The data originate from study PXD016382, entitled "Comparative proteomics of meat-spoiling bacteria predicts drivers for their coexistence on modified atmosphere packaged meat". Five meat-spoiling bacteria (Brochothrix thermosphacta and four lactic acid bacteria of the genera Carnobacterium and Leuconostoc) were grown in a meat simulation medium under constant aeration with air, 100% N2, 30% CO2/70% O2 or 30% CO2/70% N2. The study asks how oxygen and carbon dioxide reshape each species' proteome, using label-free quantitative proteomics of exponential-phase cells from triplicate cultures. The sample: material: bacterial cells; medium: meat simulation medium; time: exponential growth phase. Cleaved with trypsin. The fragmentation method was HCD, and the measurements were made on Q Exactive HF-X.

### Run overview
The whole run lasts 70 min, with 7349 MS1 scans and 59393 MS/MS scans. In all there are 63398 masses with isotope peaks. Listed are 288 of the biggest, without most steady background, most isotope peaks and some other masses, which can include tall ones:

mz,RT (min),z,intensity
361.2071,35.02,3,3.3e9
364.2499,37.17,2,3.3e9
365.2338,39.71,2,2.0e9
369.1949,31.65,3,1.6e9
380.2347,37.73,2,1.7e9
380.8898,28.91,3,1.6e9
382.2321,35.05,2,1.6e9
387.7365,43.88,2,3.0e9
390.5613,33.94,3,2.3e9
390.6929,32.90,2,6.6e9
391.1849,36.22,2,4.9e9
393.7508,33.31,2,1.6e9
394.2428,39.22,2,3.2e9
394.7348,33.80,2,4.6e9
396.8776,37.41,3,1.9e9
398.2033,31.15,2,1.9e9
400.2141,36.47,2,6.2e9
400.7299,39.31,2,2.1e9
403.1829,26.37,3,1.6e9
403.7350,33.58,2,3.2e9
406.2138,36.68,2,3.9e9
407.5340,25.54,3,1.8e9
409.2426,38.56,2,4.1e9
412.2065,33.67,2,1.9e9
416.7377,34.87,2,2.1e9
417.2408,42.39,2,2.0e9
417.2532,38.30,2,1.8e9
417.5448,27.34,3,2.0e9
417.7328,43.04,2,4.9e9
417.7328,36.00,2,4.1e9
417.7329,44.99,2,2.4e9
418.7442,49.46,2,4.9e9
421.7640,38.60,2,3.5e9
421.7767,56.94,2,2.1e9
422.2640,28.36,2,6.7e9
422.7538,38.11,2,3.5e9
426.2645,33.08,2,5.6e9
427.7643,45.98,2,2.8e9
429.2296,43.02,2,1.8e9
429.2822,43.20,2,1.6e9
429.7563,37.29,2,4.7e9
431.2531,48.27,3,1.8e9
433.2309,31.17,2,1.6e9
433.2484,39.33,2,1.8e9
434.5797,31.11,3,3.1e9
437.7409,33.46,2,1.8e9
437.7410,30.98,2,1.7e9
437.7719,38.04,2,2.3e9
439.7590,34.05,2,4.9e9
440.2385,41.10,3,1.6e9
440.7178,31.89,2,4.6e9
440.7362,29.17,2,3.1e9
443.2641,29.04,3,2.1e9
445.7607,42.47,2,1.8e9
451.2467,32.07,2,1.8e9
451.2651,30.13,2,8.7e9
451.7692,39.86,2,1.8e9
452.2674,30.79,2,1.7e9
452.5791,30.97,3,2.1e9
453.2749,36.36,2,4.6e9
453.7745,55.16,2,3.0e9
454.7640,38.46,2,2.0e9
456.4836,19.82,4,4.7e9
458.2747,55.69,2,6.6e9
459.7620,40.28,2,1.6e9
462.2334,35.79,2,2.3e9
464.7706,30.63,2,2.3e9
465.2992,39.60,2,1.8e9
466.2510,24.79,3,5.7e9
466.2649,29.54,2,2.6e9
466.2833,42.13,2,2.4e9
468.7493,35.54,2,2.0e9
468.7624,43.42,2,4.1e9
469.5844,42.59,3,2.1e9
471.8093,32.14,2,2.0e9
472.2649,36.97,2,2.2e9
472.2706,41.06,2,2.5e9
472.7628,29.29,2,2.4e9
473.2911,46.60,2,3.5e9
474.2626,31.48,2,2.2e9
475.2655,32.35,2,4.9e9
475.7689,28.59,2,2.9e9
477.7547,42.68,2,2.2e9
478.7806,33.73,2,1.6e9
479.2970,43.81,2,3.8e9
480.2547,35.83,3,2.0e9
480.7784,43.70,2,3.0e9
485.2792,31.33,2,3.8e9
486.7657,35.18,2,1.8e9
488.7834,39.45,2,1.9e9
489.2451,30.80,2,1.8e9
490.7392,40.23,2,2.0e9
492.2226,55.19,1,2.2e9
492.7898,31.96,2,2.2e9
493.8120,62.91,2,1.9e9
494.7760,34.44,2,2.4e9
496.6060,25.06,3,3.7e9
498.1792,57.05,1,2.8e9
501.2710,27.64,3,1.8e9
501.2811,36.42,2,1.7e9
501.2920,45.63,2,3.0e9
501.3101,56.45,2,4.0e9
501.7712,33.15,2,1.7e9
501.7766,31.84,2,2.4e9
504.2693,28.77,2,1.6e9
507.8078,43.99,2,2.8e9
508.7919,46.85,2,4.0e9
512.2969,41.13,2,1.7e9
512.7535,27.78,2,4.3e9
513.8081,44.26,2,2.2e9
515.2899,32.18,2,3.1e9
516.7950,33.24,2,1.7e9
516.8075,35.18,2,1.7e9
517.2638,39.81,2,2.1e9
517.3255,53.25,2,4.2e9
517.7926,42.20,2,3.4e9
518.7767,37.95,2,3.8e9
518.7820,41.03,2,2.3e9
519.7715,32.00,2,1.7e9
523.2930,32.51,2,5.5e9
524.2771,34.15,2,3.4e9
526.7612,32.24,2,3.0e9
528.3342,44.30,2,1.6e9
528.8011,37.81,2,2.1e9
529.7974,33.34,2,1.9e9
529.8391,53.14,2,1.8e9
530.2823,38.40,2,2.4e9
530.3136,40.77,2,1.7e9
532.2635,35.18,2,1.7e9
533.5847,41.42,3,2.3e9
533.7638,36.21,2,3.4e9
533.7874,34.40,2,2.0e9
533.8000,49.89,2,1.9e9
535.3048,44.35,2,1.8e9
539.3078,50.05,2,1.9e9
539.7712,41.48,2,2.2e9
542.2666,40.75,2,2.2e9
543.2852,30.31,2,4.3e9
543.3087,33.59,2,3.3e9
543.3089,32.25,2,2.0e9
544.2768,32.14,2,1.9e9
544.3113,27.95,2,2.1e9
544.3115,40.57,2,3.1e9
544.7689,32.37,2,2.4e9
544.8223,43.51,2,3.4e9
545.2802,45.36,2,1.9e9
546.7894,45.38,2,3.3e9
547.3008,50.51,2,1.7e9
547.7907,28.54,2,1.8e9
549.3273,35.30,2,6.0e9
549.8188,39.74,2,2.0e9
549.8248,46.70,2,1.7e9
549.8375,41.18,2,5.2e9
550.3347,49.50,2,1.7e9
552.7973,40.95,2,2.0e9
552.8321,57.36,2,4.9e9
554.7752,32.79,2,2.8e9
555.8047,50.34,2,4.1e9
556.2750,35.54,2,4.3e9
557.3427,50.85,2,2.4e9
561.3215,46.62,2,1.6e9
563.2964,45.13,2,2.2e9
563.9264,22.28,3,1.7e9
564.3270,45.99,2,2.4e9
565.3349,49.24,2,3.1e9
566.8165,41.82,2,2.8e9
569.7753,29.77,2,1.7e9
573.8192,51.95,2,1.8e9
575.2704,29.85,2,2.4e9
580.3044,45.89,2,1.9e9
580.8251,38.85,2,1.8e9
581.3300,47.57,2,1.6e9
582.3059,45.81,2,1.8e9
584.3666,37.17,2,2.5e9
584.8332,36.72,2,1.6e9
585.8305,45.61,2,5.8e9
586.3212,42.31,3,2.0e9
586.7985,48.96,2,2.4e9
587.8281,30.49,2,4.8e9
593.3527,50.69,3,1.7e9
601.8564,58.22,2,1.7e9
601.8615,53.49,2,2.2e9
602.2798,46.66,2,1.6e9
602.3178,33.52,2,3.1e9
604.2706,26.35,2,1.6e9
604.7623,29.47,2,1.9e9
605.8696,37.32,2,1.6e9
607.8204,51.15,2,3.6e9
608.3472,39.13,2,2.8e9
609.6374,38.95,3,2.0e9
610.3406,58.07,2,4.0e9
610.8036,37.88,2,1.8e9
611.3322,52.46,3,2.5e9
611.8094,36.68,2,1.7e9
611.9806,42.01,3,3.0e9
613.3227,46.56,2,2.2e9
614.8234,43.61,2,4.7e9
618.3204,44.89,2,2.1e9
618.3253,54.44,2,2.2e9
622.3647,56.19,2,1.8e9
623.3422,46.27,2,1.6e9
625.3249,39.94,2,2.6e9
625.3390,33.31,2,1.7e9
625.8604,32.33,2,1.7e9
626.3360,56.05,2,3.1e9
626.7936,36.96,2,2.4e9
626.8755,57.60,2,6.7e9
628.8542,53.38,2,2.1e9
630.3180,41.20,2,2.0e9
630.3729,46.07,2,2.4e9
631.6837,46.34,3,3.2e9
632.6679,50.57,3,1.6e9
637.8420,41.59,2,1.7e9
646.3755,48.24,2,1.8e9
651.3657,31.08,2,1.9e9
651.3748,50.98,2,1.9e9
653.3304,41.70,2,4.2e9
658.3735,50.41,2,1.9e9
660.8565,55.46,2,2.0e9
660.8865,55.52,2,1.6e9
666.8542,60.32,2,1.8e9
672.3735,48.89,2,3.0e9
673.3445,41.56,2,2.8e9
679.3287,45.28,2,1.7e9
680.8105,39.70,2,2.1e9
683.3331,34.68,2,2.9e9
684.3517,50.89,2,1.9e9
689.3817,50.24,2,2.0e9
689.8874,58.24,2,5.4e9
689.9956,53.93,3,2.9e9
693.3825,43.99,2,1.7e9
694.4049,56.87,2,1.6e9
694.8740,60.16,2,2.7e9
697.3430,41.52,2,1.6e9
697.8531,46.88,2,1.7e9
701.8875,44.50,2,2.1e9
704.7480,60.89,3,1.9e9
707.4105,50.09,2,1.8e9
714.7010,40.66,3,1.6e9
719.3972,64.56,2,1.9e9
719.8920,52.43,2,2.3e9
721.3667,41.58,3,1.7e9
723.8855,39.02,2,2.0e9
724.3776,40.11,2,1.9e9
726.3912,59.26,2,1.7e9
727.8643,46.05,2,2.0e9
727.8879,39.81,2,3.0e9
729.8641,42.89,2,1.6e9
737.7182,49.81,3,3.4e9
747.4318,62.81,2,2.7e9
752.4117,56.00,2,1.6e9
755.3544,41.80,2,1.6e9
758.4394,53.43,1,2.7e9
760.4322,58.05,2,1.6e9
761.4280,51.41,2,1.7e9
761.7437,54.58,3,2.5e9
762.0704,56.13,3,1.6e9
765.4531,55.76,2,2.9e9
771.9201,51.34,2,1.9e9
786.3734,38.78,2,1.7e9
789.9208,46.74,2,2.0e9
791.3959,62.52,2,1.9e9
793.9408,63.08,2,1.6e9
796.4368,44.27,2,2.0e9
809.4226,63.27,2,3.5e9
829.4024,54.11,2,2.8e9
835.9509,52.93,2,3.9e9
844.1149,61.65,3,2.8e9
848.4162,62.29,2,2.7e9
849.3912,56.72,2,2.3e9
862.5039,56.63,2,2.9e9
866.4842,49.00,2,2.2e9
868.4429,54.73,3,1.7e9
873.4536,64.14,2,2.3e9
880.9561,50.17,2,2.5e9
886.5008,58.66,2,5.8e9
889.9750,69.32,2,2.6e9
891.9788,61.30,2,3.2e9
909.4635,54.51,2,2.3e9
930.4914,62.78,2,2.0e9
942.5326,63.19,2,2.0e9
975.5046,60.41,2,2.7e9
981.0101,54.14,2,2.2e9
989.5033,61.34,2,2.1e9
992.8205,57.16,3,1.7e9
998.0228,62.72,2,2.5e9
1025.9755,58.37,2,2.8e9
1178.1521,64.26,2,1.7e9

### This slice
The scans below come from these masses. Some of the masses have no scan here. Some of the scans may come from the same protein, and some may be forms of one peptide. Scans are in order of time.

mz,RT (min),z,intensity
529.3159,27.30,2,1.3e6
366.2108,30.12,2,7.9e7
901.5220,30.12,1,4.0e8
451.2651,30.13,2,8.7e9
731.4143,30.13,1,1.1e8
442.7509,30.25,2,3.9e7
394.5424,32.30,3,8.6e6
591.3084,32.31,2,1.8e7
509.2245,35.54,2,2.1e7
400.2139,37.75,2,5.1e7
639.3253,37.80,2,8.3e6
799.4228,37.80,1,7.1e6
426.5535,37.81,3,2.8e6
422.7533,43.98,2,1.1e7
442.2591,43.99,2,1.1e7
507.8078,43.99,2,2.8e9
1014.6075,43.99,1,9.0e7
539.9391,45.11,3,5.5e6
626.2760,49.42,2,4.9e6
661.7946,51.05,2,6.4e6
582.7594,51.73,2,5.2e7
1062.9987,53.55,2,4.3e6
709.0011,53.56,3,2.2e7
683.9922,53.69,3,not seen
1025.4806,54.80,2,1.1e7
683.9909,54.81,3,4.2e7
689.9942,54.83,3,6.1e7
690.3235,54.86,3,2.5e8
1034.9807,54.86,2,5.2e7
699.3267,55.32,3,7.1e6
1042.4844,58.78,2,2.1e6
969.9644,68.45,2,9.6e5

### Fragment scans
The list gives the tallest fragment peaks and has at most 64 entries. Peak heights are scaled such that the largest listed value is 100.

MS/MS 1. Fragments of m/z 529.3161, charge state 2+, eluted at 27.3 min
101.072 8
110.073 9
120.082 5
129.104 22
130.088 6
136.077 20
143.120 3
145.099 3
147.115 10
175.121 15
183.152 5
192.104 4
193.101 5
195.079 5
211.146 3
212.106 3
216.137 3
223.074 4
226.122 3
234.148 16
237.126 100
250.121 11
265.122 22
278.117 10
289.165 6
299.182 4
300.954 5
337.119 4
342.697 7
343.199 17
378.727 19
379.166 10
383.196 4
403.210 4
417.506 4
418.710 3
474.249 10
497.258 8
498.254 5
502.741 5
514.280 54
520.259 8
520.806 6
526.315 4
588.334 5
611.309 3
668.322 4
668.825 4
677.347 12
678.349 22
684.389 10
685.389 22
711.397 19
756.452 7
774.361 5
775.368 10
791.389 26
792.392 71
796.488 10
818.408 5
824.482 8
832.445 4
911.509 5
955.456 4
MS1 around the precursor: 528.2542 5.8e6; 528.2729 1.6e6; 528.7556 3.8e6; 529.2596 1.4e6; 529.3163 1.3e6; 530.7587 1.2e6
Labelled peaks:
- 147.115: y_1 +K
- 234.148: y_2 +S
- 526.315: b_5
- 299.182: b_6²⁺ +A
- 711.397: b_7 +N
- 824.482: b_8 +I
- 911.509: b_9 +S
- 129.104: y_1-H2O
- 130.088: y_1-NH3
- 216.137: y_2-H2O
- 796.488: a_8
- 520.806: prec-NH3²⁺
- 101.072: immonium Q
Plausible peptides:
1) RGLQAANISK (confidence 0.80)
2) anything else (confidence 0.20)

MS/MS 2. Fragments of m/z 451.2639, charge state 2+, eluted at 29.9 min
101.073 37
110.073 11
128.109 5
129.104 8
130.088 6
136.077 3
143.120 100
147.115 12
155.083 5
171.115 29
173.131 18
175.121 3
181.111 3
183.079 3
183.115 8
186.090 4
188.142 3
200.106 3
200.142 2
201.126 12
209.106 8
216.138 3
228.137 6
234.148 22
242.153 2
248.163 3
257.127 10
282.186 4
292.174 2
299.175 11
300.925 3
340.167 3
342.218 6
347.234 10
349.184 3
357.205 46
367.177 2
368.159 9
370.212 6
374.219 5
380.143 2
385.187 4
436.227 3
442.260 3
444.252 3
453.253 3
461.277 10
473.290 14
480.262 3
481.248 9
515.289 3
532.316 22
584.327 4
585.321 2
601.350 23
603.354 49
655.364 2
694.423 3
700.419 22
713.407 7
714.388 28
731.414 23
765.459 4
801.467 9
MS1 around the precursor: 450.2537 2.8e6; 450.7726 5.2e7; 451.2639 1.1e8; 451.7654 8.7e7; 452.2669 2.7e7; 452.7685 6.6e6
Labelled peaks:
- 147.115: y_1 +K
- 234.148: y_2 +S
- 347.234: y_3 +I
- 461.277: y_4 +N
- 532.316: y_5 +A
- 603.354: y_6 +A
- 731.414: y_7 +Q
- 171.115: b_2 +GL
- 299.175: b_3 +Q
- 370.212: b_4 +A
- 129.104: y_1-H2O
- 130.088: y_1-NH3
- 216.138: y_2-H2O
- 444.252: y_4-NH3
- 515.289: y_5-NH3
- 713.407: y_7-H2O
- 714.388: y_7-NH3
- 357.205: y_7-H2O²⁺
- 143.120: a_2
- 342.218: a_4
- 442.260: prec-H2O²⁺
- 186.090: internal AN
- 200.106: internal QA
- 200.142: internal NI-CO
- 228.137: internal NI
- 242.153: internal LQ
- 257.127: internal AAN
- 385.187: internal QAAN
- 101.073: immonium Q
Plausible peptides:
1) GLQAANISK (confidence 0.99)
Probably co-isolated: VTVQVQAR, 2+, precursor 450.77. Ions: y_1 175.121, b_2 201.126, y_3 374.219, y_4 473.290, y_5 601.350, y_6 700.419, y_7 801.467

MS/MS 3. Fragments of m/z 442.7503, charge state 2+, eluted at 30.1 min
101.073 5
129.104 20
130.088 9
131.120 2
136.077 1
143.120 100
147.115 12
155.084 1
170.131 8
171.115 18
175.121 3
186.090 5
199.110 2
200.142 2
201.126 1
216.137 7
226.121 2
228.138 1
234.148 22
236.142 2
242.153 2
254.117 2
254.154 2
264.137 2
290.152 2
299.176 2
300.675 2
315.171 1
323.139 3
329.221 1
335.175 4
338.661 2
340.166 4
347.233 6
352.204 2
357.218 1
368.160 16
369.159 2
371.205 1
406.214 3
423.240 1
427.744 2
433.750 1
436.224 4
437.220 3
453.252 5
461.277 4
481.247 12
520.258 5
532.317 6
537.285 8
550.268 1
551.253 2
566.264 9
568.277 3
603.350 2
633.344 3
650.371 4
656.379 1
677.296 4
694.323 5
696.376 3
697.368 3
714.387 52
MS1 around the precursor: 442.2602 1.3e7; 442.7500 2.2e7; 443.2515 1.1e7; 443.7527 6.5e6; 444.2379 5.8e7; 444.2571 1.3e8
Against scan 2, this peptide measures about 17.03 Da lighter. Shared peaks include that scan's b_2, y_1, y_2, y_3, y_4, y_5 and y_6. Moved by the same mass: scan 2's y_7 to 714.387.
Labelled peaks:
- 147.115: y_1 +K
- 234.148: y_2 +S
- 347.233: y_3 +I
- 461.277: y_4 +N
- 532.317: y_5 +A
- 603.350: y_6 +A
- 714.387: y_7 +Q[Ammonia-loss]
- 171.115: b_2 +GL
- 129.104: y_1-H2O
- 130.088: y_1-NH3
- 216.137: y_2-H2O
- 329.221: y_3-H2O
- 696.376: y_7-H2O
- 264.137: b_3-H2O
- 335.175: b_4-H2O
- 406.214: b_5-H2O
- 520.258: b_6-H2O
- 633.344: b_7-H2O
- 143.120: a_2
- 254.154: a_3
- 433.750: prec-H2O²⁺
- 186.090: internal AN
- 200.142: internal NI-CO
- 201.126: internal IS
- 228.138: internal NI
- 254.117: internal Q[Ammonia-loss]AA
- 299.176: internal ANI
- 315.171: internal NIS
- 368.160: internal Q[Ammonia-loss]AAN
Plausible peptides:
1) GLQ[Ammonia-loss]AANISK (confidence 0.75)
2) anything else (confidence 0.25)

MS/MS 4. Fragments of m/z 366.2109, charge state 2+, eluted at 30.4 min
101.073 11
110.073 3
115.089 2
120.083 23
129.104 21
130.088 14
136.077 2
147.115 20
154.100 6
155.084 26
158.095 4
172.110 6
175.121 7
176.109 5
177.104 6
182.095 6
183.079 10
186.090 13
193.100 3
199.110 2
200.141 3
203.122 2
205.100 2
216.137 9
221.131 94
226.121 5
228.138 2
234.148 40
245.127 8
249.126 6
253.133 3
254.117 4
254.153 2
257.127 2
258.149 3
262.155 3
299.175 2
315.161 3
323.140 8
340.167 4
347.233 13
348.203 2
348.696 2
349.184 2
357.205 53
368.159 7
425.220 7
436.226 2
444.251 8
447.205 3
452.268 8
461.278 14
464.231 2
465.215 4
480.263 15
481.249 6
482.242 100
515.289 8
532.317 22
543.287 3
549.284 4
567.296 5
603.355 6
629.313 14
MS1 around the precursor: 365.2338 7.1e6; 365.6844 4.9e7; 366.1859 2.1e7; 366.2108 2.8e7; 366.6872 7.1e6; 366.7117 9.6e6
Against scan 2, this peptide measures about 170.11 Da lighter. The two peak together, so the shorter may have broken off the longer in the ion source. Shared peaks include scan 2's y_1, y_2, y_3, y_4, y_5 and y_6.
Labelled peaks:
- 147.115: y_1 +K
- 234.148: y_2 +S
- 347.233: y_3 +I
- 461.278: y_4 +N
- 532.317: y_5 +A
- 603.355: y_6 +A
- 129.104: y_1-H2O
- 130.088: y_1-NH3
- 216.137: y_2-H2O
- 444.251: y_4-NH3
- 515.289: y_5-NH3
- 258.149: y_5-NH3²⁺
- 182.095: b_2-H2O
- 183.079: b_2-NH3
- 253.133: b_3-H2O
- 254.117: b_3-NH3
- 368.159: b_4-NH3
- 480.263: b_5-H2O
- 481.249: b_5-NH3
- 567.296: b_6-H2O
- 101.073: a_1
- 172.110: a_2
- 357.205: prec-H2O²⁺
- 257.127: internal AAN
- 299.175: internal ANI
Plausible peptides:
1) QAANISK (confidence 0.99)

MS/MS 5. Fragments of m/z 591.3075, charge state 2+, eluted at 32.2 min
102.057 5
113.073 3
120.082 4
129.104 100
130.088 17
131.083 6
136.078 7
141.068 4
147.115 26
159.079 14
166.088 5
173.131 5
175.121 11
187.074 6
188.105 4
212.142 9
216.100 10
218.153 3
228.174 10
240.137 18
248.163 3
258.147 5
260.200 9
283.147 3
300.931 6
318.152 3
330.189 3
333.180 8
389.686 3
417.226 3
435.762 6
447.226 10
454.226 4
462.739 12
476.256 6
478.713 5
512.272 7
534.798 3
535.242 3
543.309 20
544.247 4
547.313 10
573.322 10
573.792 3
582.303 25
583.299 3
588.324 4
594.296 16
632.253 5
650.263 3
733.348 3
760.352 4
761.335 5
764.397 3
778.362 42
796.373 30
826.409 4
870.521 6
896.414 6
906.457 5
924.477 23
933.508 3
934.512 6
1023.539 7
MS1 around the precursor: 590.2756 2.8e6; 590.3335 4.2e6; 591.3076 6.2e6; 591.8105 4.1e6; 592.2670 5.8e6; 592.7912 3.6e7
Labelled peaks:
- 147.115: y_1 +K
- 333.180: y_3 +GE
- 447.226: y_4 +N
- 594.296: y_5 +F
- 796.373: y_6 +W[Oxidation]
- 924.477: y_7 +K
- 462.739: y_7²⁺
- 1023.539: y_8 +V
- 512.272: y_8²⁺
- 159.079: b_2 +GT
- 258.147: b_3 +V
- 588.324: b_5 +KW[Oxidation]
- 906.457: b_8 +FNG
- 129.104: y_1-H2O
- 130.088: y_1-NH3
- 778.362: y_6-H2O
- 389.686: y_6-H2O²⁺
- 454.226: y_7-NH3²⁺
- 141.068: b_2-H2O
- 240.137: b_3-H2O
- 131.083: a_2
- 582.303: prec-H2O²⁺
- 187.074: internal GE
- 228.174: internal VK
- 102.057: immonium E
- 120.082: immonium F
Plausible peptides:
1) GTVKW[Oxidation]FNGEK (confidence 0.90)

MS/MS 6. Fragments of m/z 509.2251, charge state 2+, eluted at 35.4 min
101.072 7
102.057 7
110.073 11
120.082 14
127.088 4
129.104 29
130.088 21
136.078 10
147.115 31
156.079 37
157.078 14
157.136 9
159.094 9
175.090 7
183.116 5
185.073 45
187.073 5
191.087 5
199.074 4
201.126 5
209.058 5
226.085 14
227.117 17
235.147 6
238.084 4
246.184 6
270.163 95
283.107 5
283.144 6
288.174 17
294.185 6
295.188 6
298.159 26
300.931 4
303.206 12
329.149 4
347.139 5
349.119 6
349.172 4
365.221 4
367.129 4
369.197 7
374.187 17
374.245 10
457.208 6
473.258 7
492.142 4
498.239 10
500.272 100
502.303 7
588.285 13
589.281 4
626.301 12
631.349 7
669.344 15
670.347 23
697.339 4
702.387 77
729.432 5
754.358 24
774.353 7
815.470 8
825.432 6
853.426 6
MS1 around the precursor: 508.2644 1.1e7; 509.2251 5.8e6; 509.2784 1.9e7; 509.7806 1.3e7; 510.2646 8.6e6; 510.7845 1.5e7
Labelled peaks:
- 156.079: y_1 +H
- 227.117: y_2 +A
- 374.187: y_3 +F
- 473.258: y_4 +V
- 588.285: y_5 +D
- 774.353: y_7 +GE
- 226.085: b_2-H2O
- 283.107: b_3-H2O
- 102.057: a_1
- 110.073: immonium H
- 120.082: immonium F
Plausible peptides:
1) ENGEDVFAH (confidence 0.99)

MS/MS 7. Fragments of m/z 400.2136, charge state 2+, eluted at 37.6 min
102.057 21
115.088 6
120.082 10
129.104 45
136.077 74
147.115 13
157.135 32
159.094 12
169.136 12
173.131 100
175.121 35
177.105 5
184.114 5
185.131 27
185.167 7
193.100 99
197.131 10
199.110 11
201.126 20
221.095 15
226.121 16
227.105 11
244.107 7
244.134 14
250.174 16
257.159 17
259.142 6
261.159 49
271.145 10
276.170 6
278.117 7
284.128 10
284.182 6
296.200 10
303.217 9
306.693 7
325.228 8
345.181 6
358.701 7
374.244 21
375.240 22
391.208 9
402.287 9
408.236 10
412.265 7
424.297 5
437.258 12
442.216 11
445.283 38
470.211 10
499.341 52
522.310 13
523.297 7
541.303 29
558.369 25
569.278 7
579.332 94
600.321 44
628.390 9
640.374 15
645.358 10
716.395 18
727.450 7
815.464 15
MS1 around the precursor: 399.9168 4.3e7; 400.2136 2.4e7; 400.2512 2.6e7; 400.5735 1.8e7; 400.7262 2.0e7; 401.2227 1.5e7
Labelled peaks:
- 175.121: y_1 +R
- 276.170: y_2 +T
- 375.240: y_3 +V
- 522.310: y_4 +F
- 579.332: y_5 +G
- 221.095: b_2 +GY
- 278.117: b_3 +G
- 259.142: y_2-NH3
- 193.100: a_2
- 391.208: prec-H2O²⁺
- 120.082: immonium F
- 136.077: immonium Y
Plausible peptides:
1) GYGFVTR (confidence 0.99)

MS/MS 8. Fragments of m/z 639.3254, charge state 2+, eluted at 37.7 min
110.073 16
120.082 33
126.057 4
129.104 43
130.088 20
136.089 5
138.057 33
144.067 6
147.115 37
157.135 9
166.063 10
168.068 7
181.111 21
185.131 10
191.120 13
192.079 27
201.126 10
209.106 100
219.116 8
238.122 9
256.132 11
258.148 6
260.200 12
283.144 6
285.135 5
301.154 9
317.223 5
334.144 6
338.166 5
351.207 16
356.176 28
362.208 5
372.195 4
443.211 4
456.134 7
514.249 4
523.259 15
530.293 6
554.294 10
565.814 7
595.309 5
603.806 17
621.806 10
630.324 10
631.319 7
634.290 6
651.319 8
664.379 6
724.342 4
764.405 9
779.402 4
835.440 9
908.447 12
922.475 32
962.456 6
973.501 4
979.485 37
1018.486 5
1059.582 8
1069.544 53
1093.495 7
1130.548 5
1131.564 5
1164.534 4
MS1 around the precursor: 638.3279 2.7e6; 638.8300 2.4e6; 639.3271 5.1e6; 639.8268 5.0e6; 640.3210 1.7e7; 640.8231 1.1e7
Labelled peaks:
- 147.115: y_1 +K
- 351.207: y_3 +GF
- 523.259: y_5 +GD
- 651.319: y_6 +Q
- 764.405: y_7 +I
- 835.440: y_8 +A
- 922.475: y_9 +S
- 1069.544: y_10 +F
- 603.806: y_11²⁺ +H
- 209.106: b_2 +AH
- 356.176: b_3 +F
- 443.211: b_4 +S
- 514.249: b_5 +A
- 129.104: y_1-H2O
- 130.088: y_1-NH3
- 634.290: y_6-NH3
- 338.166: b_3-H2O
- 181.111: a_2
- 630.324: prec-H2O²⁺
- 157.135: internal AI-CO
- 185.131: internal AI
- 110.073: immonium H
- 120.082: immonium F
Plausible peptides:
1) AHFSAIQGDGFK (confidence 0.99)

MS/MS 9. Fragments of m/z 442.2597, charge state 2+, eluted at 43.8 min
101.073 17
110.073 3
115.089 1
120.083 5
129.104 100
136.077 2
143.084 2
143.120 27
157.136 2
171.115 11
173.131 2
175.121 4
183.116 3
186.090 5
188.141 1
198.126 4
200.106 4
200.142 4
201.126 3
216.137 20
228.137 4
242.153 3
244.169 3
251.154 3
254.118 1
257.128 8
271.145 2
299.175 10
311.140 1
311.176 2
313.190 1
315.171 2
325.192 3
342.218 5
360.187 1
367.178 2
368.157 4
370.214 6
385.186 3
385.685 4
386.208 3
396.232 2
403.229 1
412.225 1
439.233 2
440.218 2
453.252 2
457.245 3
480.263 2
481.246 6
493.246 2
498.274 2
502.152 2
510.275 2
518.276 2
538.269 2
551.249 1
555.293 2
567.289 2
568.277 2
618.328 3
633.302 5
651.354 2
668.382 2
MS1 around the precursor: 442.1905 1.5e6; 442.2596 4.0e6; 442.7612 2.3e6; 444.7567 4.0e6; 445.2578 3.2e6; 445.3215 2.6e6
Labelled peaks: none made
Plausible peptides: unassigned

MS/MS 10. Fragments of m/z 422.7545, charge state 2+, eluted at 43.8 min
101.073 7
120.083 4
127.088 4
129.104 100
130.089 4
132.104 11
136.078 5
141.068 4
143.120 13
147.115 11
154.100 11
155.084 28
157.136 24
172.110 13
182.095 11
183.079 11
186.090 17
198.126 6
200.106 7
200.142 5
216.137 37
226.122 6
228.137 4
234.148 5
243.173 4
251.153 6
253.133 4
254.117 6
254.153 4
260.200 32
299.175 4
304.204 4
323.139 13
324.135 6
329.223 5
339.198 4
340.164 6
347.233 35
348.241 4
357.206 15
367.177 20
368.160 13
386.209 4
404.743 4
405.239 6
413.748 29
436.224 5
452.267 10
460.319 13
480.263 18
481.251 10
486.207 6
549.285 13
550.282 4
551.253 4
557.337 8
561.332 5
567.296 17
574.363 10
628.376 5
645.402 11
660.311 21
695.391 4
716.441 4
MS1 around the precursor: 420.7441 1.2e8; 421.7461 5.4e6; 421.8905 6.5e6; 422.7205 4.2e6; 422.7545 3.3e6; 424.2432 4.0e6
Against scan 4, this peptide measures about 113.09 Da heavier. Shifted by that mass: scan 4's y_1 to 260.200 (y_2 here), y_2 to 347.233 (y_3 here), y_3 to 460.319 (y_4 here), y_4 to 574.363 (y_5 here), y_5 to 645.402 (y_6 here).
Labelled peaks:
- 132.104: y_1 +L
- 260.200: y_2 +K
- 347.233: y_3 +S
- 460.319: y_4 +I
- 574.363: y_5 +N
- 645.402: y_6 +A
- 716.441: y_7 +A
- 200.106: b_2 +QA
- 357.206: b_7²⁺
- 243.173: y_2-NH3
- 329.223: y_3-H2O
- 557.337: y_5-NH3
- 628.376: y_6-NH3
- 182.095: b_2-H2O
- 183.079: b_2-NH3
- 253.133: b_3-H2O
- 254.117: b_3-NH3
- 367.177: b_4-H2O
- 368.160: b_4-NH3
- 480.263: b_5-H2O
- 481.251: b_5-NH3
- 567.296: b_6-H2O
- 695.391: b_7-H2O
- 101.073: a_1
- 172.110: a_2
- 413.748: prec-H2O²⁺
- 186.090: internal AN
- 198.126: internal SK-H2O
- 200.142: internal NI-CO
- 216.137: internal SK
- 228.137: internal NI
- 299.175: internal ANI
- 386.209: internal ANIS
Plausible peptides:
1) QAANISKL (confidence 0.99)

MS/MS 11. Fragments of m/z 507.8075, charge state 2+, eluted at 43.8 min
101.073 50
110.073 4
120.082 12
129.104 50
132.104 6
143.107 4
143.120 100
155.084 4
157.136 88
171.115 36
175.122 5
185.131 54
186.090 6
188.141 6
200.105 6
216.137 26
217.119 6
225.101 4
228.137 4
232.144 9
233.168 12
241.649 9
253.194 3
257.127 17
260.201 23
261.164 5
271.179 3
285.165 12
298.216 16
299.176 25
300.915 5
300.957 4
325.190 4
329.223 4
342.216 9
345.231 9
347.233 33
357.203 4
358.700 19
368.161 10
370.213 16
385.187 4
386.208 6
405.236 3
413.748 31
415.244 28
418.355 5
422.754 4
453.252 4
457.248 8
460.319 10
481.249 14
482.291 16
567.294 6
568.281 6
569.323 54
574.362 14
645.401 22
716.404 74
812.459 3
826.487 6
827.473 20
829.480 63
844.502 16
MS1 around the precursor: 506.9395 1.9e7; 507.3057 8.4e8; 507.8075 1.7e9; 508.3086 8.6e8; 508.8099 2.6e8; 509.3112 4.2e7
Against scan 2, the neutral mass is about 113.09 Da heavier. Recurring here: that scan's b_2, b_3 and b_4. Moved by the same mass: scan 2's y_1 to 260.201 (y_2 here), y_2 to 347.233 (y_3 here), y_3 to 460.319 (y_4 here), y_4 to 574.362 (y_5 here), y_5 to 645.401 (y_6 here).
Labelled peaks:
- 132.104: y_1 +L
- 260.201: y_2 +K
- 347.233: y_3 +S
- 460.319: y_4 +I
- 574.362: y_5 +N
- 645.401: y_6 +A
- 844.502: y_8 +QA
- 422.754: y_8²⁺
- 171.115: b_2 +GL
- 299.176: b_3 +Q
- 370.213: b_4 +A
- 329.223: y_3-H2O
- 826.487: y_8-H2O
- 827.473: y_8-NH3
- 413.748: y_8-H2O²⁺
- 143.120: a_2
- 271.179: a_3
- 342.216: a_4
- 257.127: internal AAN
- 385.187: internal QAAN
- 386.208: internal ANIS
- 101.073: immonium Q
Plausible peptides:
1) GLQAANISKL (confidence 0.99)

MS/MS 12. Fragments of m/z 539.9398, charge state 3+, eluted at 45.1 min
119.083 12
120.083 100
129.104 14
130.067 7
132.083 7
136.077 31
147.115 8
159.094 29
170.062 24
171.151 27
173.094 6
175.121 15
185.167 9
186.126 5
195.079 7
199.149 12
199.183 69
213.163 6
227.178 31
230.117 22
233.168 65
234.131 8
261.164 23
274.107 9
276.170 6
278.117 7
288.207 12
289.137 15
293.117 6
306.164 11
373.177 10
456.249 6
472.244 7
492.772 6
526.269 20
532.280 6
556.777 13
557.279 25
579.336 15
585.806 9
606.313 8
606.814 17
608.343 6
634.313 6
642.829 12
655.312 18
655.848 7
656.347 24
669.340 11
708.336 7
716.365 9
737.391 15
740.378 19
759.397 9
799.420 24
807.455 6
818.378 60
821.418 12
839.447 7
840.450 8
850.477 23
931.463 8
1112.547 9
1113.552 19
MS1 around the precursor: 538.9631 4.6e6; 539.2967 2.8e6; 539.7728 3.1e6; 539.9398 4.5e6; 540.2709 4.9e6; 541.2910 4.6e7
Compared with scan 7, this peptide measures about 818.38 Da heavier. Recurring here: scan 7's y_1, y_2 and y_5.
Labelled peaks:
- 175.121: y_1 +R
- 276.170: y_2 +T
- 579.336: y_5 +GFV
- 799.420: y_7 +GY
- 492.772: y_8²⁺ +K[Carbamidomethyl]
- 585.806: y_10²⁺ +GE
- 642.829: y_11²⁺ +N
- 716.365: y_12²⁺ +F
- 634.313: y_11-NH3²⁺
- 306.164: a_2
- 278.117: internal GYG
- 120.083: immonium F
- 136.077: immonium Y
- 159.094: immonium W
Plausible peptides:
1) WFNGEK[Carbamidomethyl]GYGFVTR (confidence 0.70)
2) anything else (confidence 0.30)

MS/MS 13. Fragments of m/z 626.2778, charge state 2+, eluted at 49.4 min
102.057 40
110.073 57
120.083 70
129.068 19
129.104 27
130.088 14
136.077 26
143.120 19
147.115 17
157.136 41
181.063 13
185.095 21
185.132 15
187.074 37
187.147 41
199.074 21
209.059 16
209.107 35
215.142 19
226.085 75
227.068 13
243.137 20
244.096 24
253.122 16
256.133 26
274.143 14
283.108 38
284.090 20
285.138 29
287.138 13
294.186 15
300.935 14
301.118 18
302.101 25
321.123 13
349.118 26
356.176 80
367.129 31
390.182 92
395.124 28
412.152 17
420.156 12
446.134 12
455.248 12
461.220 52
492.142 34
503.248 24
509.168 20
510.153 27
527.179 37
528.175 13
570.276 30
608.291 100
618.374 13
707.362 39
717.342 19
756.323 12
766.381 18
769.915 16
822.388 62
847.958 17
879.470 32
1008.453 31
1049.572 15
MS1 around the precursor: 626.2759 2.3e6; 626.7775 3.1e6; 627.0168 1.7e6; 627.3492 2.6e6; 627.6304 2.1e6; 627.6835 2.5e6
Relative to scan 6, the neutral mass is about 234.11 Da heavier. Moved by the same mass: scan 6's y_1 to 390.182 (y_3 here), y_2 to 461.220 (y_4 here), y_3 to 608.291 (y_5 here), y_4 to 707.362 (y_6 here), y_5 to 822.388 (y_7 here).
Labelled peaks:
- 253.122: y_2 +FS
- 390.182: y_3 +H
- 461.220: y_4 +A
- 608.291: y_5 +F
- 707.362: y_6 +V
- 822.388: y_7 +D
- 1008.453: y_9 +GE
- 244.096: b_2 +EN
- 301.118: b_3 +G
- 226.085: b_2-H2O
- 227.068: b_2-NH3
- 283.108: b_3-H2O
- 284.090: b_3-NH3
- 412.152: b_4-H2O
- 527.179: b_5-H2O
- 102.057: a_1
- 187.074: internal GE
- 209.107: internal AH
- 285.138: internal HF
- 302.101: internal GED
- 356.176: internal FAH
- 455.248: internal VFAH
- 503.248: internal FAHF
- 110.073: immonium H
- 120.083: immonium F
Plausible peptides:
1) ENGEDVFAHFS (confidence 0.99)

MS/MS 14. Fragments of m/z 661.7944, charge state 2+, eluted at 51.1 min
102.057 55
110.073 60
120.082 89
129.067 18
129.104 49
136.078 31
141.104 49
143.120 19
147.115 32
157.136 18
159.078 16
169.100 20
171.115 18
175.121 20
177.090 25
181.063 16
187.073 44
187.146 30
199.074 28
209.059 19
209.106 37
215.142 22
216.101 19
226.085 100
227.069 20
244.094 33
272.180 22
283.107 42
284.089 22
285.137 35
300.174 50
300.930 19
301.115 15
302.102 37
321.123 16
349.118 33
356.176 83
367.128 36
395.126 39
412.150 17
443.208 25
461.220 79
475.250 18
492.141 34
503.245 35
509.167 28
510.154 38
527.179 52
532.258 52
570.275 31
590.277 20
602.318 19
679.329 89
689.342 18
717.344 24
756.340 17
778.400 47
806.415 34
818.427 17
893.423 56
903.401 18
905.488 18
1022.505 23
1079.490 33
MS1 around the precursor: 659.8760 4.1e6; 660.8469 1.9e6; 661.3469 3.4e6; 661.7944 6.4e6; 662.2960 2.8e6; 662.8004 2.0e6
Against scan 13, this peptide measures about 71.03 Da heavier. Shared peaks include that scan's b_2 and b_3. Shifted by that mass: that scan's y_3 to 461.220 (y_4 here), y_4 to 532.258 (y_5 here), y_5 to 679.329 (y_6 here), y_6 to 778.400 (y_7 here), y_7 to 893.423 (y_8 here).
Labelled peaks:
- 177.090: y_2 +SA
- 461.220: y_4 +HF
- 532.258: y_5 +A
- 679.329: y_6 +F
- 778.400: y_7 +V
- 893.423: y_8 +D
- 1079.490: y_10 +GE
- 244.094: b_2 +EN
- 301.115: b_3 +G
- 159.078: y_2-H2O
- 443.208: y_4-H2O
- 226.085: b_2-H2O
- 227.069: b_2-NH3
- 283.107: b_3-H2O
- 284.089: b_3-NH3
- 412.150: b_4-H2O
- 527.179: b_5-H2O
- 102.057: a_1
- 216.101: a_2
- 187.073: internal GE
- 209.106: internal AH
- 285.137: internal HF
- 302.102: internal GED
- 356.176: internal FAH
- 503.245: internal FAHF
- 110.073: immonium H
- 120.082: immonium F
Plausible peptides:
1) ENGEDVFAHFSA (confidence 0.99)

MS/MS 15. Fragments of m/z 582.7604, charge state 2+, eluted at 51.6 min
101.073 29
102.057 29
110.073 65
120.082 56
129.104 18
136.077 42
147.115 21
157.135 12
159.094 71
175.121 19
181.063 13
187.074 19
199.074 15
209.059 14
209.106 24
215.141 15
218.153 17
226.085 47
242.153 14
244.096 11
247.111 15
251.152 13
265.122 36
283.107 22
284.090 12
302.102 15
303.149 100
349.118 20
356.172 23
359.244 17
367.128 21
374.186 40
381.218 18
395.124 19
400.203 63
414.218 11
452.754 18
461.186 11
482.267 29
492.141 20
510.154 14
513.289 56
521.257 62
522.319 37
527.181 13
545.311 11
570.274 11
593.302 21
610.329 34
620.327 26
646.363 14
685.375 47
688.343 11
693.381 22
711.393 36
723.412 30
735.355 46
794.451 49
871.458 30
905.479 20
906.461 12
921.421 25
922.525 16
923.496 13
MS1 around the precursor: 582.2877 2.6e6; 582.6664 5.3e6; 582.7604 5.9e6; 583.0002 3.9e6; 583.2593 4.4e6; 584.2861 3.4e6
Against scan 13, this peptide measures about 87.03 Da lighter. Recurring here: scan 13's b_2. Shifted by that mass: that scan's y_3 to 303.149 (y_2 here), y_4 to 374.186 (y_3 here), y_5 to 521.257 (y_4 here), y_6 to 620.327 (y_5 here), y_7 to 735.355 (y_6 here).
Labelled peaks:
- 303.149: y_2 +HF
- 374.186: y_3 +A
- 521.257: y_4 +F
- 620.327: y_5 +V
- 735.355: y_6 +D
- 921.421: y_8 +GE
- 244.096: b_2 +EN
- 226.085: b_2-H2O
- 283.107: b_3-H2O
- 284.090: b_3-NH3
- 527.181: b_5-H2O
- 102.057: a_1
- 302.102: internal GED
- 110.073: immonium H
- 120.082: immonium F
Plausible peptides:
1) ENGEDVFAHF (confidence 0.99)

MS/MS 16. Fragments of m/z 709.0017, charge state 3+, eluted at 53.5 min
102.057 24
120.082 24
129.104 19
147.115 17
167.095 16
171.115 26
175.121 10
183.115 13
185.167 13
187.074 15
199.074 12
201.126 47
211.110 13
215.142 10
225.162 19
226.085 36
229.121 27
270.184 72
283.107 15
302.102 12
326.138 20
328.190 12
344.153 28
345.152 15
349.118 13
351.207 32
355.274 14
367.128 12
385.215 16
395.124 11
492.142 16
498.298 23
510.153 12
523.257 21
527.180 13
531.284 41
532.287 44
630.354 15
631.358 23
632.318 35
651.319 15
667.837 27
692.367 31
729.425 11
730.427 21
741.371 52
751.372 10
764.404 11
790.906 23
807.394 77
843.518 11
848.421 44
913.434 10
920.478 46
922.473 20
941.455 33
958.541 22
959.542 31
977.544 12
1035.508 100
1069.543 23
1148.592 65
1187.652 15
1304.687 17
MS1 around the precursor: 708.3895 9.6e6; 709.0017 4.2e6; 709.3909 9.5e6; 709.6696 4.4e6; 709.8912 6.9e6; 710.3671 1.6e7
Against scan 8, the neutral mass is about 847.35 Da heavier. Shared peaks include that scan's y_1, y_3, y_5, y_6, y_7, y_9 and y_10.
Labelled peaks:
- 147.115: y_1 +K
- 351.207: y_3 +GF
- 523.257: y_5 +GD
- 651.319: y_6 +Q
- 764.404: y_7 +I
- 922.473: y_9 +SA
- 1069.543: y_10 +F
- 632.318: y_11²⁺ +H[Carbamidomethyl]
- 667.837: y_12²⁺ +A
- 741.371: y_13²⁺ +F
- 790.906: y_14²⁺ +V
- 848.421: y_15²⁺ +D
- 941.455: y_17²⁺ +GE
- 129.104: y_1-H2O
- 226.085: b_2-H2O
- 283.107: b_3-H2O
- 527.180: b_5-H2O
- 102.057: a_1
- 302.102: internal GED
- 120.082: immonium F
Plausible peptides:
1) ENGEDVFAH[Carbamidomethyl]FSAIQGDGFK (confidence 0.90)

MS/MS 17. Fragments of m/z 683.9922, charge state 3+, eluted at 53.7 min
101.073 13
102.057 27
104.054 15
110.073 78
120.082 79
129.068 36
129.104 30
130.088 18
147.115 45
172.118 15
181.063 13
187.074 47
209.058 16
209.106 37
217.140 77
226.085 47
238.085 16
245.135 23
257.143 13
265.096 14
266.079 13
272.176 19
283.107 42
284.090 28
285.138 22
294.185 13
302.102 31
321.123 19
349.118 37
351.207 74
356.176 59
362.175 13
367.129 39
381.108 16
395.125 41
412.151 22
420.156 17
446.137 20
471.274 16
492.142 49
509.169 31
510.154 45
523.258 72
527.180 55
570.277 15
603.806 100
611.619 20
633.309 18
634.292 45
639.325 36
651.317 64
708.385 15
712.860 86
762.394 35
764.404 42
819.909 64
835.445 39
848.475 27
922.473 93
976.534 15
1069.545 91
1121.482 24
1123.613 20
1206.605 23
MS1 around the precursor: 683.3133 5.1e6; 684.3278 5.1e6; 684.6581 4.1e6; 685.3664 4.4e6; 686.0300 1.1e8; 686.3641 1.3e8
Compared with scan 16, the neutral mass is about 75.03 Da lighter. Recurring here: that scan's y_1, y_3, y_5, y_6, y_7, y_9 and y_10.
Labelled peaks:
- 147.115: y_1 +K
- 294.185: y_2 +F
- 351.207: y_3 +G
- 523.258: y_5 +GD
- 651.317: y_6 +Q
- 764.404: y_7 +I
- 835.445: y_8 +A
- 922.473: y_9 +S
- 1069.545: y_10 +F
- 1206.605: y_11 +H
- 603.806: y_11²⁺
- 639.325: y_12²⁺ +A
- 712.860: y_13²⁺ +F
- 762.394: y_14²⁺ +V
- 819.909: y_15²⁺ +D
- 226.085: b_2 +E[Dehydrated]N
- 283.107: b_3 +G
- 412.151: b_4 +E
- 527.180: b_5 +D
- 129.104: y_1-H2O
- 130.088: y_1-NH3
- 633.309: y_6-H2O
- 634.292: y_6-NH3
- 209.058: b_2-NH3
- 265.096: b_3-H2O
- 266.079: b_3-NH3
- 395.125: b_4-NH3
- 509.169: b_5-H2O
- 510.154: b_5-NH3
- 187.074: internal GE
- 209.106: internal AH
- 257.143: internal HF-CO
- 284.090: internal GED-H2O
- 285.138: internal HF
- 302.102: internal GED
- 356.176: internal FAH
- 362.175: internal DVF
- 101.073: immonium Q
- 102.057: immonium E
- 110.073: immonium H
- 120.082: immonium F
Plausible peptides:
1) E[Dehydrated]NGEDVFAHFSAIQGDGFK (confidence 0.85)
2) anything else (confidence 0.15)

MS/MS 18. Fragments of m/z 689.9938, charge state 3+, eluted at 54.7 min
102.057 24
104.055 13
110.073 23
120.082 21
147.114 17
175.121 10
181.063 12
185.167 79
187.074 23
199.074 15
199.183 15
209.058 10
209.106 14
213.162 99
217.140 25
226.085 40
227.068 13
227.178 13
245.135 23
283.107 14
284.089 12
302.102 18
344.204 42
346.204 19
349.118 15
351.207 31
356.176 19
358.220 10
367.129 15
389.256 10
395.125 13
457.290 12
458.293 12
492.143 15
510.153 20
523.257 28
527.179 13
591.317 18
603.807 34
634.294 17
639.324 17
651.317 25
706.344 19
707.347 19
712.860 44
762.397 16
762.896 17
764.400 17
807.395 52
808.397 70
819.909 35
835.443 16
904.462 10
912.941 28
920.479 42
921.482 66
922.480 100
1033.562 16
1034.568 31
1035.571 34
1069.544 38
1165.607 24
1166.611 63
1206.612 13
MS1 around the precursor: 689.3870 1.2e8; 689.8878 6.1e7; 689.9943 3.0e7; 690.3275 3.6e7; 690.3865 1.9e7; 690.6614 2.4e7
Against scan 17, this peptide measures about 18.00 Da heavier. Shared peaks include that scan's y_9, y_10, y_11, y_11²⁺, y_12²⁺, y_13²⁺, y_14²⁺ and y_15²⁺.
Labelled peaks:
- 147.114: y_1 +K
- 351.207: y_3 +GF
- 523.257: y_5 +GD
- 651.317: y_6 +Q
- 764.400: y_7 +I
- 835.443: y_8 +A
- 922.480: y_9 +S
- 1069.544: y_10 +F
- 1206.612: y_11 +H
- 603.807: y_11²⁺
- 639.324: y_12²⁺ +A
- 712.860: y_13²⁺ +F
- 762.397: y_14²⁺ +V
- 819.909: y_15²⁺ +D
- 912.941: y_17²⁺ +GE
- 634.294: y_6-NH3
- 904.462: y_9-H2O
- 226.085: b_2-H2O
- 227.068: b_2-NH3
- 283.107: b_3-H2O
- 284.089: b_3-NH3
- 527.179: b_5-H2O
- 102.057: a_1
- 302.102: internal GED
- 356.176: internal FAH
- 110.073: immonium H
- 120.082: immonium F
- 762.896: y_14²⁺ iso1
Plausible peptides:
1) ENGEDVFAHFSAIQGDGFK (confidence 0.99)
Probably co-isolated: LVMLLTDSDTIR, 2+, precursor 688.88. Ions: y_1 175.121, b_2 213.162, b_3 344.204, y_3 389.256, b_4 457.290, y_5 591.317, y_6 706.344, y_7 807.395, y_8 920.479, y_9 1033.562

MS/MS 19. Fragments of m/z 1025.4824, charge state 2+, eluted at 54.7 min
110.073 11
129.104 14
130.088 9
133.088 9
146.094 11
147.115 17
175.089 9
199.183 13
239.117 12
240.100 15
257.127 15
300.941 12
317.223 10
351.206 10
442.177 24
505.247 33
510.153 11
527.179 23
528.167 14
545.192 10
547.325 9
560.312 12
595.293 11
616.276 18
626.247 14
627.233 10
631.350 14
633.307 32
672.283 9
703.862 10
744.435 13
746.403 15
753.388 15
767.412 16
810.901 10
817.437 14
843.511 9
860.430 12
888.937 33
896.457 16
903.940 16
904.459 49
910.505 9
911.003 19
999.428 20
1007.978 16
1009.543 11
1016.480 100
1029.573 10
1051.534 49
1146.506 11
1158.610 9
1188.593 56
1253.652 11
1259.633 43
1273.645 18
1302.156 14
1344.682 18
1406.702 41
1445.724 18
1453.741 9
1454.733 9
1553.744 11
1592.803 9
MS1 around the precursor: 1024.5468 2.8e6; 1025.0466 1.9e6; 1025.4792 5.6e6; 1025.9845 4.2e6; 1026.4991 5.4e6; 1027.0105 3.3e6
Against scan 18, this peptide measures about 18.01 Da lighter. The peaks in common include scan 18's y_1 and y_3. Moved by the same mass: that scan's y_5 to 505.247, y_6 to 633.307, y_8 to 817.437, y_9 to 904.459, y_10 to 1051.534.
Labelled peaks:
- 147.115: y_1 +K
- 351.206: y_3 +GF
- 505.247: y_5 +GD[Dehydrated]
- 633.307: y_6 +Q
- 817.437: y_8 +AI
- 904.459: y_9 +S
- 1051.534: y_10 +F
- 1188.593: y_11 +H
- 1259.633: y_12 +A
- 1406.702: y_13 +F
- 703.862: y_13²⁺
- 753.388: y_14²⁺ +V
- 810.901: y_15²⁺ +D
- 903.940: y_17²⁺ +GE
- 545.192: b_5
- 999.428: b_9
- 1146.506: b_10 +F
- 129.104: y_1-H2O
- 130.088: y_1-NH3
- 616.276: y_6-NH3
- 527.179: b_5-H2O
- 528.167: b_5-NH3
- 626.247: b_6-H2O
- 627.233: b_6-NH3
- 1016.480: prec-H2O²⁺
- 110.073: immonium H
Plausible peptides:
1) ENGEDVFAHFSAIQGD[Dehydrated]GFK (confidence 0.90)

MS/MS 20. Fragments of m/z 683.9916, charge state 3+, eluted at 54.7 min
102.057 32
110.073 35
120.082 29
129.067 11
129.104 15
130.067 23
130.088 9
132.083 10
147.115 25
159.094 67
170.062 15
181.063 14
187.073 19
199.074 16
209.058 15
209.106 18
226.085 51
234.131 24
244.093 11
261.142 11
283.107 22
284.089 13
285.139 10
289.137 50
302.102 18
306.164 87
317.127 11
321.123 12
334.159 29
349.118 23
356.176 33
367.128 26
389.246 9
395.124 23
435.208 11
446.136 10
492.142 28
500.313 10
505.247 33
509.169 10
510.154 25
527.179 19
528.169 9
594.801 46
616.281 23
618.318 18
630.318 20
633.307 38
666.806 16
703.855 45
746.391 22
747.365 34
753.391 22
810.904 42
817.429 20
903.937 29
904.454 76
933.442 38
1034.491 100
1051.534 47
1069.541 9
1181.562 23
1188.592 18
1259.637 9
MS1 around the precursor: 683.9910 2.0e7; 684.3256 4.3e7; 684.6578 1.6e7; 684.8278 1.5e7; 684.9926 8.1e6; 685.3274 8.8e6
Same neutral mass as scan 19, at another charge and at about the same time. Shared peaks include that scan's y_8, y_10, y_11, y_12, y_13²⁺, y_14²⁺, y_15²⁺ and y_17²⁺.
Labelled peaks:
- 147.115: y_1 +K
- 505.247: y_5
- 633.307: y_6 +Q
- 746.391: y_7 +I
- 817.429: y_8 +A
- 1051.534: y_10 +FS
- 1188.592: y_11 +H
- 594.801: y_11²⁺
- 1259.637: y_12 +A
- 630.318: y_12²⁺
- 703.855: y_13²⁺ +F
- 753.391: y_14²⁺ +V
- 810.904: y_15²⁺ +D
- 903.937: y_17²⁺ +GE
- 244.093: b_2 +EN
- 129.104: y_1-H2O
- 130.088: y_1-NH3
- 616.281: y_6-NH3
- 226.085: b_2-H2O
- 283.107: b_3-H2O
- 284.089: b_3-NH3
- 527.179: b_5-H2O
- 528.169: b_5-NH3
- 102.057: a_1
- 187.073: internal GE
- 209.106: internal AH
- 285.139: internal HF
- 302.102: internal GED
- 356.176: internal FAH
- 110.073: immonium H
- 120.082: immonium F
Plausible peptides:
1) ENGEDVFAHFSAIQGD[Dehydrated]GFK (confidence 0.85)
2) anything else (confidence 0.15)

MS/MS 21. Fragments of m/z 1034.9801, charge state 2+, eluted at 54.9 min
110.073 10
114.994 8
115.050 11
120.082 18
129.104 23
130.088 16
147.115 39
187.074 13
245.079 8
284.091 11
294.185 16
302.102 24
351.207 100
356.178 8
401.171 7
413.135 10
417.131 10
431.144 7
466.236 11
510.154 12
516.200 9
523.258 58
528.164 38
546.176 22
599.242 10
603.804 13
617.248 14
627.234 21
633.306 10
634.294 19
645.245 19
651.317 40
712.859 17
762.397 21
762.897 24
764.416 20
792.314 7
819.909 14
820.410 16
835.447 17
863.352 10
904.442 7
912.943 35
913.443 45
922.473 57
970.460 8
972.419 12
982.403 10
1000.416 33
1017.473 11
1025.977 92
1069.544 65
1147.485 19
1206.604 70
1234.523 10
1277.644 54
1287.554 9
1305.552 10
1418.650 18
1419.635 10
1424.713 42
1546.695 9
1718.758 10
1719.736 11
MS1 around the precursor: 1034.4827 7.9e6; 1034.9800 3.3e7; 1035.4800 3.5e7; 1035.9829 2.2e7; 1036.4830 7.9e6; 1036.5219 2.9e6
Against scan 18, the neutral mass is about 0.99 Da heavier. The peaks in common include that scan's y_9, y_10, y_11, y_11²⁺, y_13²⁺, y_14²⁺, y_15²⁺ and y_17²⁺.
Labelled peaks:
- 147.115: y_1 +K
- 294.185: y_2 +F
- 351.207: y_3 +G
- 466.236: y_4 +D
- 523.258: y_5 +G
- 651.317: y_6 +Q
- 835.447: y_8 +AI
- 922.473: y_9 +S
- 1069.544: y_10 +F
- 1206.604: y_11 +H
- 603.804: y_11²⁺
- 1277.644: y_12 +A
- 1424.713: y_13 +F
- 712.859: y_13²⁺
- 762.397: y_14²⁺ +V
- 819.909: y_15²⁺ +D
- 912.943: y_17²⁺ +GE
- 970.460: y_18²⁺ +N[Deamidated]
- 245.079: b_2 +EN[Deamidated]
- 302.102: b_3 +G
- 431.144: b_4 +E
- 546.176: b_5 +D
- 645.245: b_6 +V
- 792.314: b_7 +F
- 863.352: b_8 +A
- 1000.416: b_9 +H
- 1147.485: b_10 +F
- 1234.523: b_11 +S
- 1305.552: b_12 +A
- 1418.650: b_13 +I
- 1546.695: b_14 +Q
- 1718.758: b_16 +GD
- 129.104: y_1-H2O
- 130.088: y_1-NH3
- 633.306: y_6-H2O
- 634.294: y_6-NH3
- 284.091: b_3-H2O
- 413.135: b_4-H2O
- 528.164: b_5-H2O
- 627.234: b_6-H2O
- 982.403: b_9-H2O
- 1287.554: b_12-H2O
- 617.248: a_6
- 972.419: a_9
- 1025.977: prec-H2O²⁺
- 187.074: internal GE
- 356.178: internal FAH
- 401.171: internal GEDV
- 417.131: internal N[Deamidated]GED
- 110.073: immonium H
- 120.082: immonium F
- 762.897: y_14²⁺ iso1
- 820.410: y_15²⁺ iso1
- 913.443: y_17²⁺ iso1
Plausible peptides:
1) EN[Deamidated]GEDVFAHFSAIQGDGFK (confidence 0.99)

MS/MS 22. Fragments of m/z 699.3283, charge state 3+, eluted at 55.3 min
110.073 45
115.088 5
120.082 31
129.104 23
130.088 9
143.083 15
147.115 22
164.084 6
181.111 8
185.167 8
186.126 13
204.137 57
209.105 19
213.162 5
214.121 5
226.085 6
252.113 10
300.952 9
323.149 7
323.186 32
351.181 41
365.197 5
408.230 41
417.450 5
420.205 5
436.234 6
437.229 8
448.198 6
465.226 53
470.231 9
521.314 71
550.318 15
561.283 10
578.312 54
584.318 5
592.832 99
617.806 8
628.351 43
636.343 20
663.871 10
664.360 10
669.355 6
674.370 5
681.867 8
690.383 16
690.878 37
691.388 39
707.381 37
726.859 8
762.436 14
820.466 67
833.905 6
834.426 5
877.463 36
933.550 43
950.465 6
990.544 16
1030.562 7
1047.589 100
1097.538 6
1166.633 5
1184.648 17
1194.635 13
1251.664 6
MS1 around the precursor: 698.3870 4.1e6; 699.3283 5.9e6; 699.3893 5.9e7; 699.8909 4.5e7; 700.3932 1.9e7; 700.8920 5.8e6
Labelled peaks:
- 147.115: y_1 +K
- 950.465: y_9
- 1097.538: y_10 +F
- 617.806: y_11²⁺ +H
- 726.859: y_13²⁺ +FA
- 833.905: y_15²⁺ +DV
- 129.104: y_1-H2O
- 130.088: y_1-NH3
- 226.085: b_2-H2O
- 110.073: immonium H
- 120.082: immonium F
Plausible peptides:
1) ENGEDVFAHFS[Formyl]AIQGDGFK (confidence 0.35)
2) anything else (confidence 0.65)

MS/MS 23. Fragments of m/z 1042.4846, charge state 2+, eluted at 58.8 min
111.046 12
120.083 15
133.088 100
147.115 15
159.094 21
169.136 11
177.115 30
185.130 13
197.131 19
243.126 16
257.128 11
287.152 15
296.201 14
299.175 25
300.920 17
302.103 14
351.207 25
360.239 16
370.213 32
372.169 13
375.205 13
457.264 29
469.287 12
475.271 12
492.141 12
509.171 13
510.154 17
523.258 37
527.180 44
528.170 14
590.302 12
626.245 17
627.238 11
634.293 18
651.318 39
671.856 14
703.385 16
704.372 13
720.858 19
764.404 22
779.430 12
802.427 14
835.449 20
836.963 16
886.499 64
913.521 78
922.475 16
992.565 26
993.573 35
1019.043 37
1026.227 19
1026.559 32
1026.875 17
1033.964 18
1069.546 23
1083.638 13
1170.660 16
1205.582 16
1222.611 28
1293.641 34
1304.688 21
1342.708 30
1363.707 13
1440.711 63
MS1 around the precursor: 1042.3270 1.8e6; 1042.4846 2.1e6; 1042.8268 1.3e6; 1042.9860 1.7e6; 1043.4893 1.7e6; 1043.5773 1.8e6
Relative to scan 18, this peptide measures about 16.00 Da heavier. Shared peaks include scan 18's y_1, y_3, y_5, y_6, y_7, y_8, y_9 and y_10. Moved by the same mass, divided by the ion's charge: that scan's y_11 to 1222.611, y_13²⁺ to 720.858.
Labelled peaks:
- 147.115: y_1 +K
- 351.207: y_3 +GF
- 523.258: y_5 +GD
- 651.318: y_6 +Q
- 764.404: y_7 +I
- 835.449: y_8 +A
- 922.475: y_9 +S
- 1069.546: y_10 +F
- 1222.611: y_11 +H[Oxidation]
- 1293.641: y_12 +A
- 1440.711: y_13 +F
- 720.858: y_13²⁺
- 634.293: y_6-NH3
- 1205.582: y_11-NH3
- 527.180: b_5-H2O
- 626.245: b_6-H2O
- 627.238: b_6-NH3
- 1033.964: prec-NH3²⁺
- 299.175: internal IQG
- 302.103: internal GED
- 370.213: internal AIQG
- 372.169: internal FAH[Oxidation]
- 120.083: immonium F
Plausible peptides:
1) ENGEDVFAH[Oxidation]FSAIQGDGFK (confidence 0.75)
2) anything else (confidence 0.25)

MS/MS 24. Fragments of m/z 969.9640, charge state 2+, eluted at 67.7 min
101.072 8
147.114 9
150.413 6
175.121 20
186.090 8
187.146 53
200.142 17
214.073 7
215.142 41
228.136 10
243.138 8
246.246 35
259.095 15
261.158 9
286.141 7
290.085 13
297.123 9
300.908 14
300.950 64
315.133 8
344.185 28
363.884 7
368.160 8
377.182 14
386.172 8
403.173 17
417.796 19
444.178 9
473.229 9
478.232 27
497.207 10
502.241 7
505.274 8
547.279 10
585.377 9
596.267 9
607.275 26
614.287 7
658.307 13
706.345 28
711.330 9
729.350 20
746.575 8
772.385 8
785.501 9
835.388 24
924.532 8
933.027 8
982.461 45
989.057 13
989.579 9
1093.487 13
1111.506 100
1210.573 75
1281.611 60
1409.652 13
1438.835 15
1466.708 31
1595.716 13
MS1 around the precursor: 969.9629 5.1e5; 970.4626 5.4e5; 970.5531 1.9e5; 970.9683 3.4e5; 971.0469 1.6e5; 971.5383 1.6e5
Labelled peaks:
- 175.121: y_1 +R
- 377.182: y_3 +SD
- 478.232: y_4 +T
- 607.275: y_5 +E
- 706.345: y_6 +V
- 835.388: y_7 +E
- 982.461: y_8 +F
- 1111.506: y_9 +E
- 1210.573: y_10 +V
- 1281.611: y_11 +A
- 215.142: b_2 +TL
- 344.185: b_3 +E
- 473.229: b_4 +E
- 658.307: b_6 +GQ
- 729.350: b_7 +A
- 1093.487: y_9-H2O
- 187.146: a_2
- 186.090: internal GQ
- 243.138: internal LE
- 259.095: internal EE
- 297.123: internal EGQ-H2O
- 315.133: internal EGQ
- 386.172: internal EGQA
- 444.178: internal EEGQ
- 101.072: immonium Q
Plausible peptides:
1) TLEEGQAVEFEVETSDR (confidence 0.99)

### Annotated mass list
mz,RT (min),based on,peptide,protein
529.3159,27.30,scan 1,RGLQAANISK (uncertain),"Cold shock protein CspA (A0A9Q3XSB7), if the peptide is right"
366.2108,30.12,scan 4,QAANISK,Cold shock protein CspA (A0A9Q3XSB7)
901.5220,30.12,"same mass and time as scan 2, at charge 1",GLQAANISK,Cold shock protein CspA (A0A9Q3XSB7)
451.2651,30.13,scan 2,GLQAANISK,Cold shock protein CspA (A0A9Q3XSB7)
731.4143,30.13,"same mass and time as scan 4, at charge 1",QAANISK,Cold shock protein CspA (A0A9Q3XSB7)
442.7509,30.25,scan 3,GLQ[Ammonia-loss]AANISK (uncertain),"Cold shock protein CspA (A0A9Q3XSB7), if the peptide is right"
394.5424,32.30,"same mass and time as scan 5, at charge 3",GTVKW[Oxidation]FNGEK,Cold shock protein CspA (A0A9Q3XSB7)
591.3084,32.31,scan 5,GTVKW[Oxidation]FNGEK,Cold shock protein CspA (A0A9Q3XSB7)
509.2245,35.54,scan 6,ENGEDVFAH,Cold shock protein CspA (A0A9Q3XSB7)
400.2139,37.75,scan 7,GYGFVTR,Cold shock protein CspA (A0A9Q3XSB7)
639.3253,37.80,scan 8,AHFSAIQGDGFK,Cold shock protein CspA (A0A9Q3XSB7)
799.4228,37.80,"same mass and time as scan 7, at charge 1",GYGFVTR,Cold shock protein CspA (A0A9Q3XSB7)
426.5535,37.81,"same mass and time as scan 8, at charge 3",AHFSAIQGDGFK,Cold shock protein CspA (A0A9Q3XSB7)
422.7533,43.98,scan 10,QAANISKL,Cold shock protein CspA (A0A9Q3XSB7)
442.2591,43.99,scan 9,not assigned,-
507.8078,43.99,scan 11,GLQAANISKL,Cold shock protein CspA (A0A9Q3XSB7)
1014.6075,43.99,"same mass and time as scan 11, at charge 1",GLQAANISKL,Cold shock protein CspA (A0A9Q3XSB7)
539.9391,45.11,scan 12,WFNGEK[Carbamidomethyl]GYGFVTR (uncertain),"Cold shock protein CspA (A0A9Q3XSB7), if the peptide is right"
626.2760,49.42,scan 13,ENGEDVFAHFS,Cold shock protein CspA (A0A9Q3XSB7)
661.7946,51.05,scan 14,ENGEDVFAHFSA,Cold shock protein CspA (A0A9Q3XSB7)
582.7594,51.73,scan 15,ENGEDVFAHF,Cold shock protein CspA (A0A9Q3XSB7)
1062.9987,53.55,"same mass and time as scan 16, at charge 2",ENGEDVFAH[Carbamidomethyl]FSAIQGDGFK,Cold shock protein CspA (A0A9Q3XSB7)
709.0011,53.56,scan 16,ENGEDVFAH[Carbamidomethyl]FSAIQGDGFK,Cold shock protein CspA (A0A9Q3XSB7)
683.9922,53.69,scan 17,E[Dehydrated]NGEDVFAHFSAIQGDGFK,Cold shock protein CspA (A0A9Q3XSB7)
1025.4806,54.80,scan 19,ENGEDVFAHFSAIQGD[Dehydrated]GFK,Cold shock protein CspA (A0A9Q3XSB7)
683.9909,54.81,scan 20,ENGEDVFAHFSAIQGD[Dehydrated]GFK,Cold shock protein CspA (A0A9Q3XSB7)
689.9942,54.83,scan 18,ENGEDVFAHFSAIQGDGFK,Cold shock protein CspA (A0A9Q3XSB7)
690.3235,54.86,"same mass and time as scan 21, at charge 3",EN[Deamidated]GEDVFAHFSAIQGDGFK,Cold shock protein CspA (A0A9Q3XSB7)
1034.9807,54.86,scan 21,EN[Deamidated]GEDVFAHFSAIQGDGFK,Cold shock protein CspA (A0A9Q3XSB7)
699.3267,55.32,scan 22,ENGEDVFAHFS[Formyl]AIQGDGFK (only a guess),"Cold shock protein CspA (A0A9Q3XSB7), if the peptide is right"
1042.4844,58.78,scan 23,ENGEDVFAH[Oxidation]FSAIQGDGFK (uncertain),"Cold shock protein CspA (A0A9Q3XSB7), if the peptide is right"
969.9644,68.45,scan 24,TLEEGQAVEFEVETSDR,Cold shock protein CspA (A0A9Q3XSB7)

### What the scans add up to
- Scans 2, 4, 5, 6, 7, 8, 10, 11, 13, 14, 15, 16, 17, 18, 19, 20, 21 and 24: 13 peptides of Cold shock protein CspA (C122C_0207, A0A9Q3XSB7). These scans cover residues 4-66 of its 66 residues. Scans 1, 3, 12, 22 and 23 may belong here too.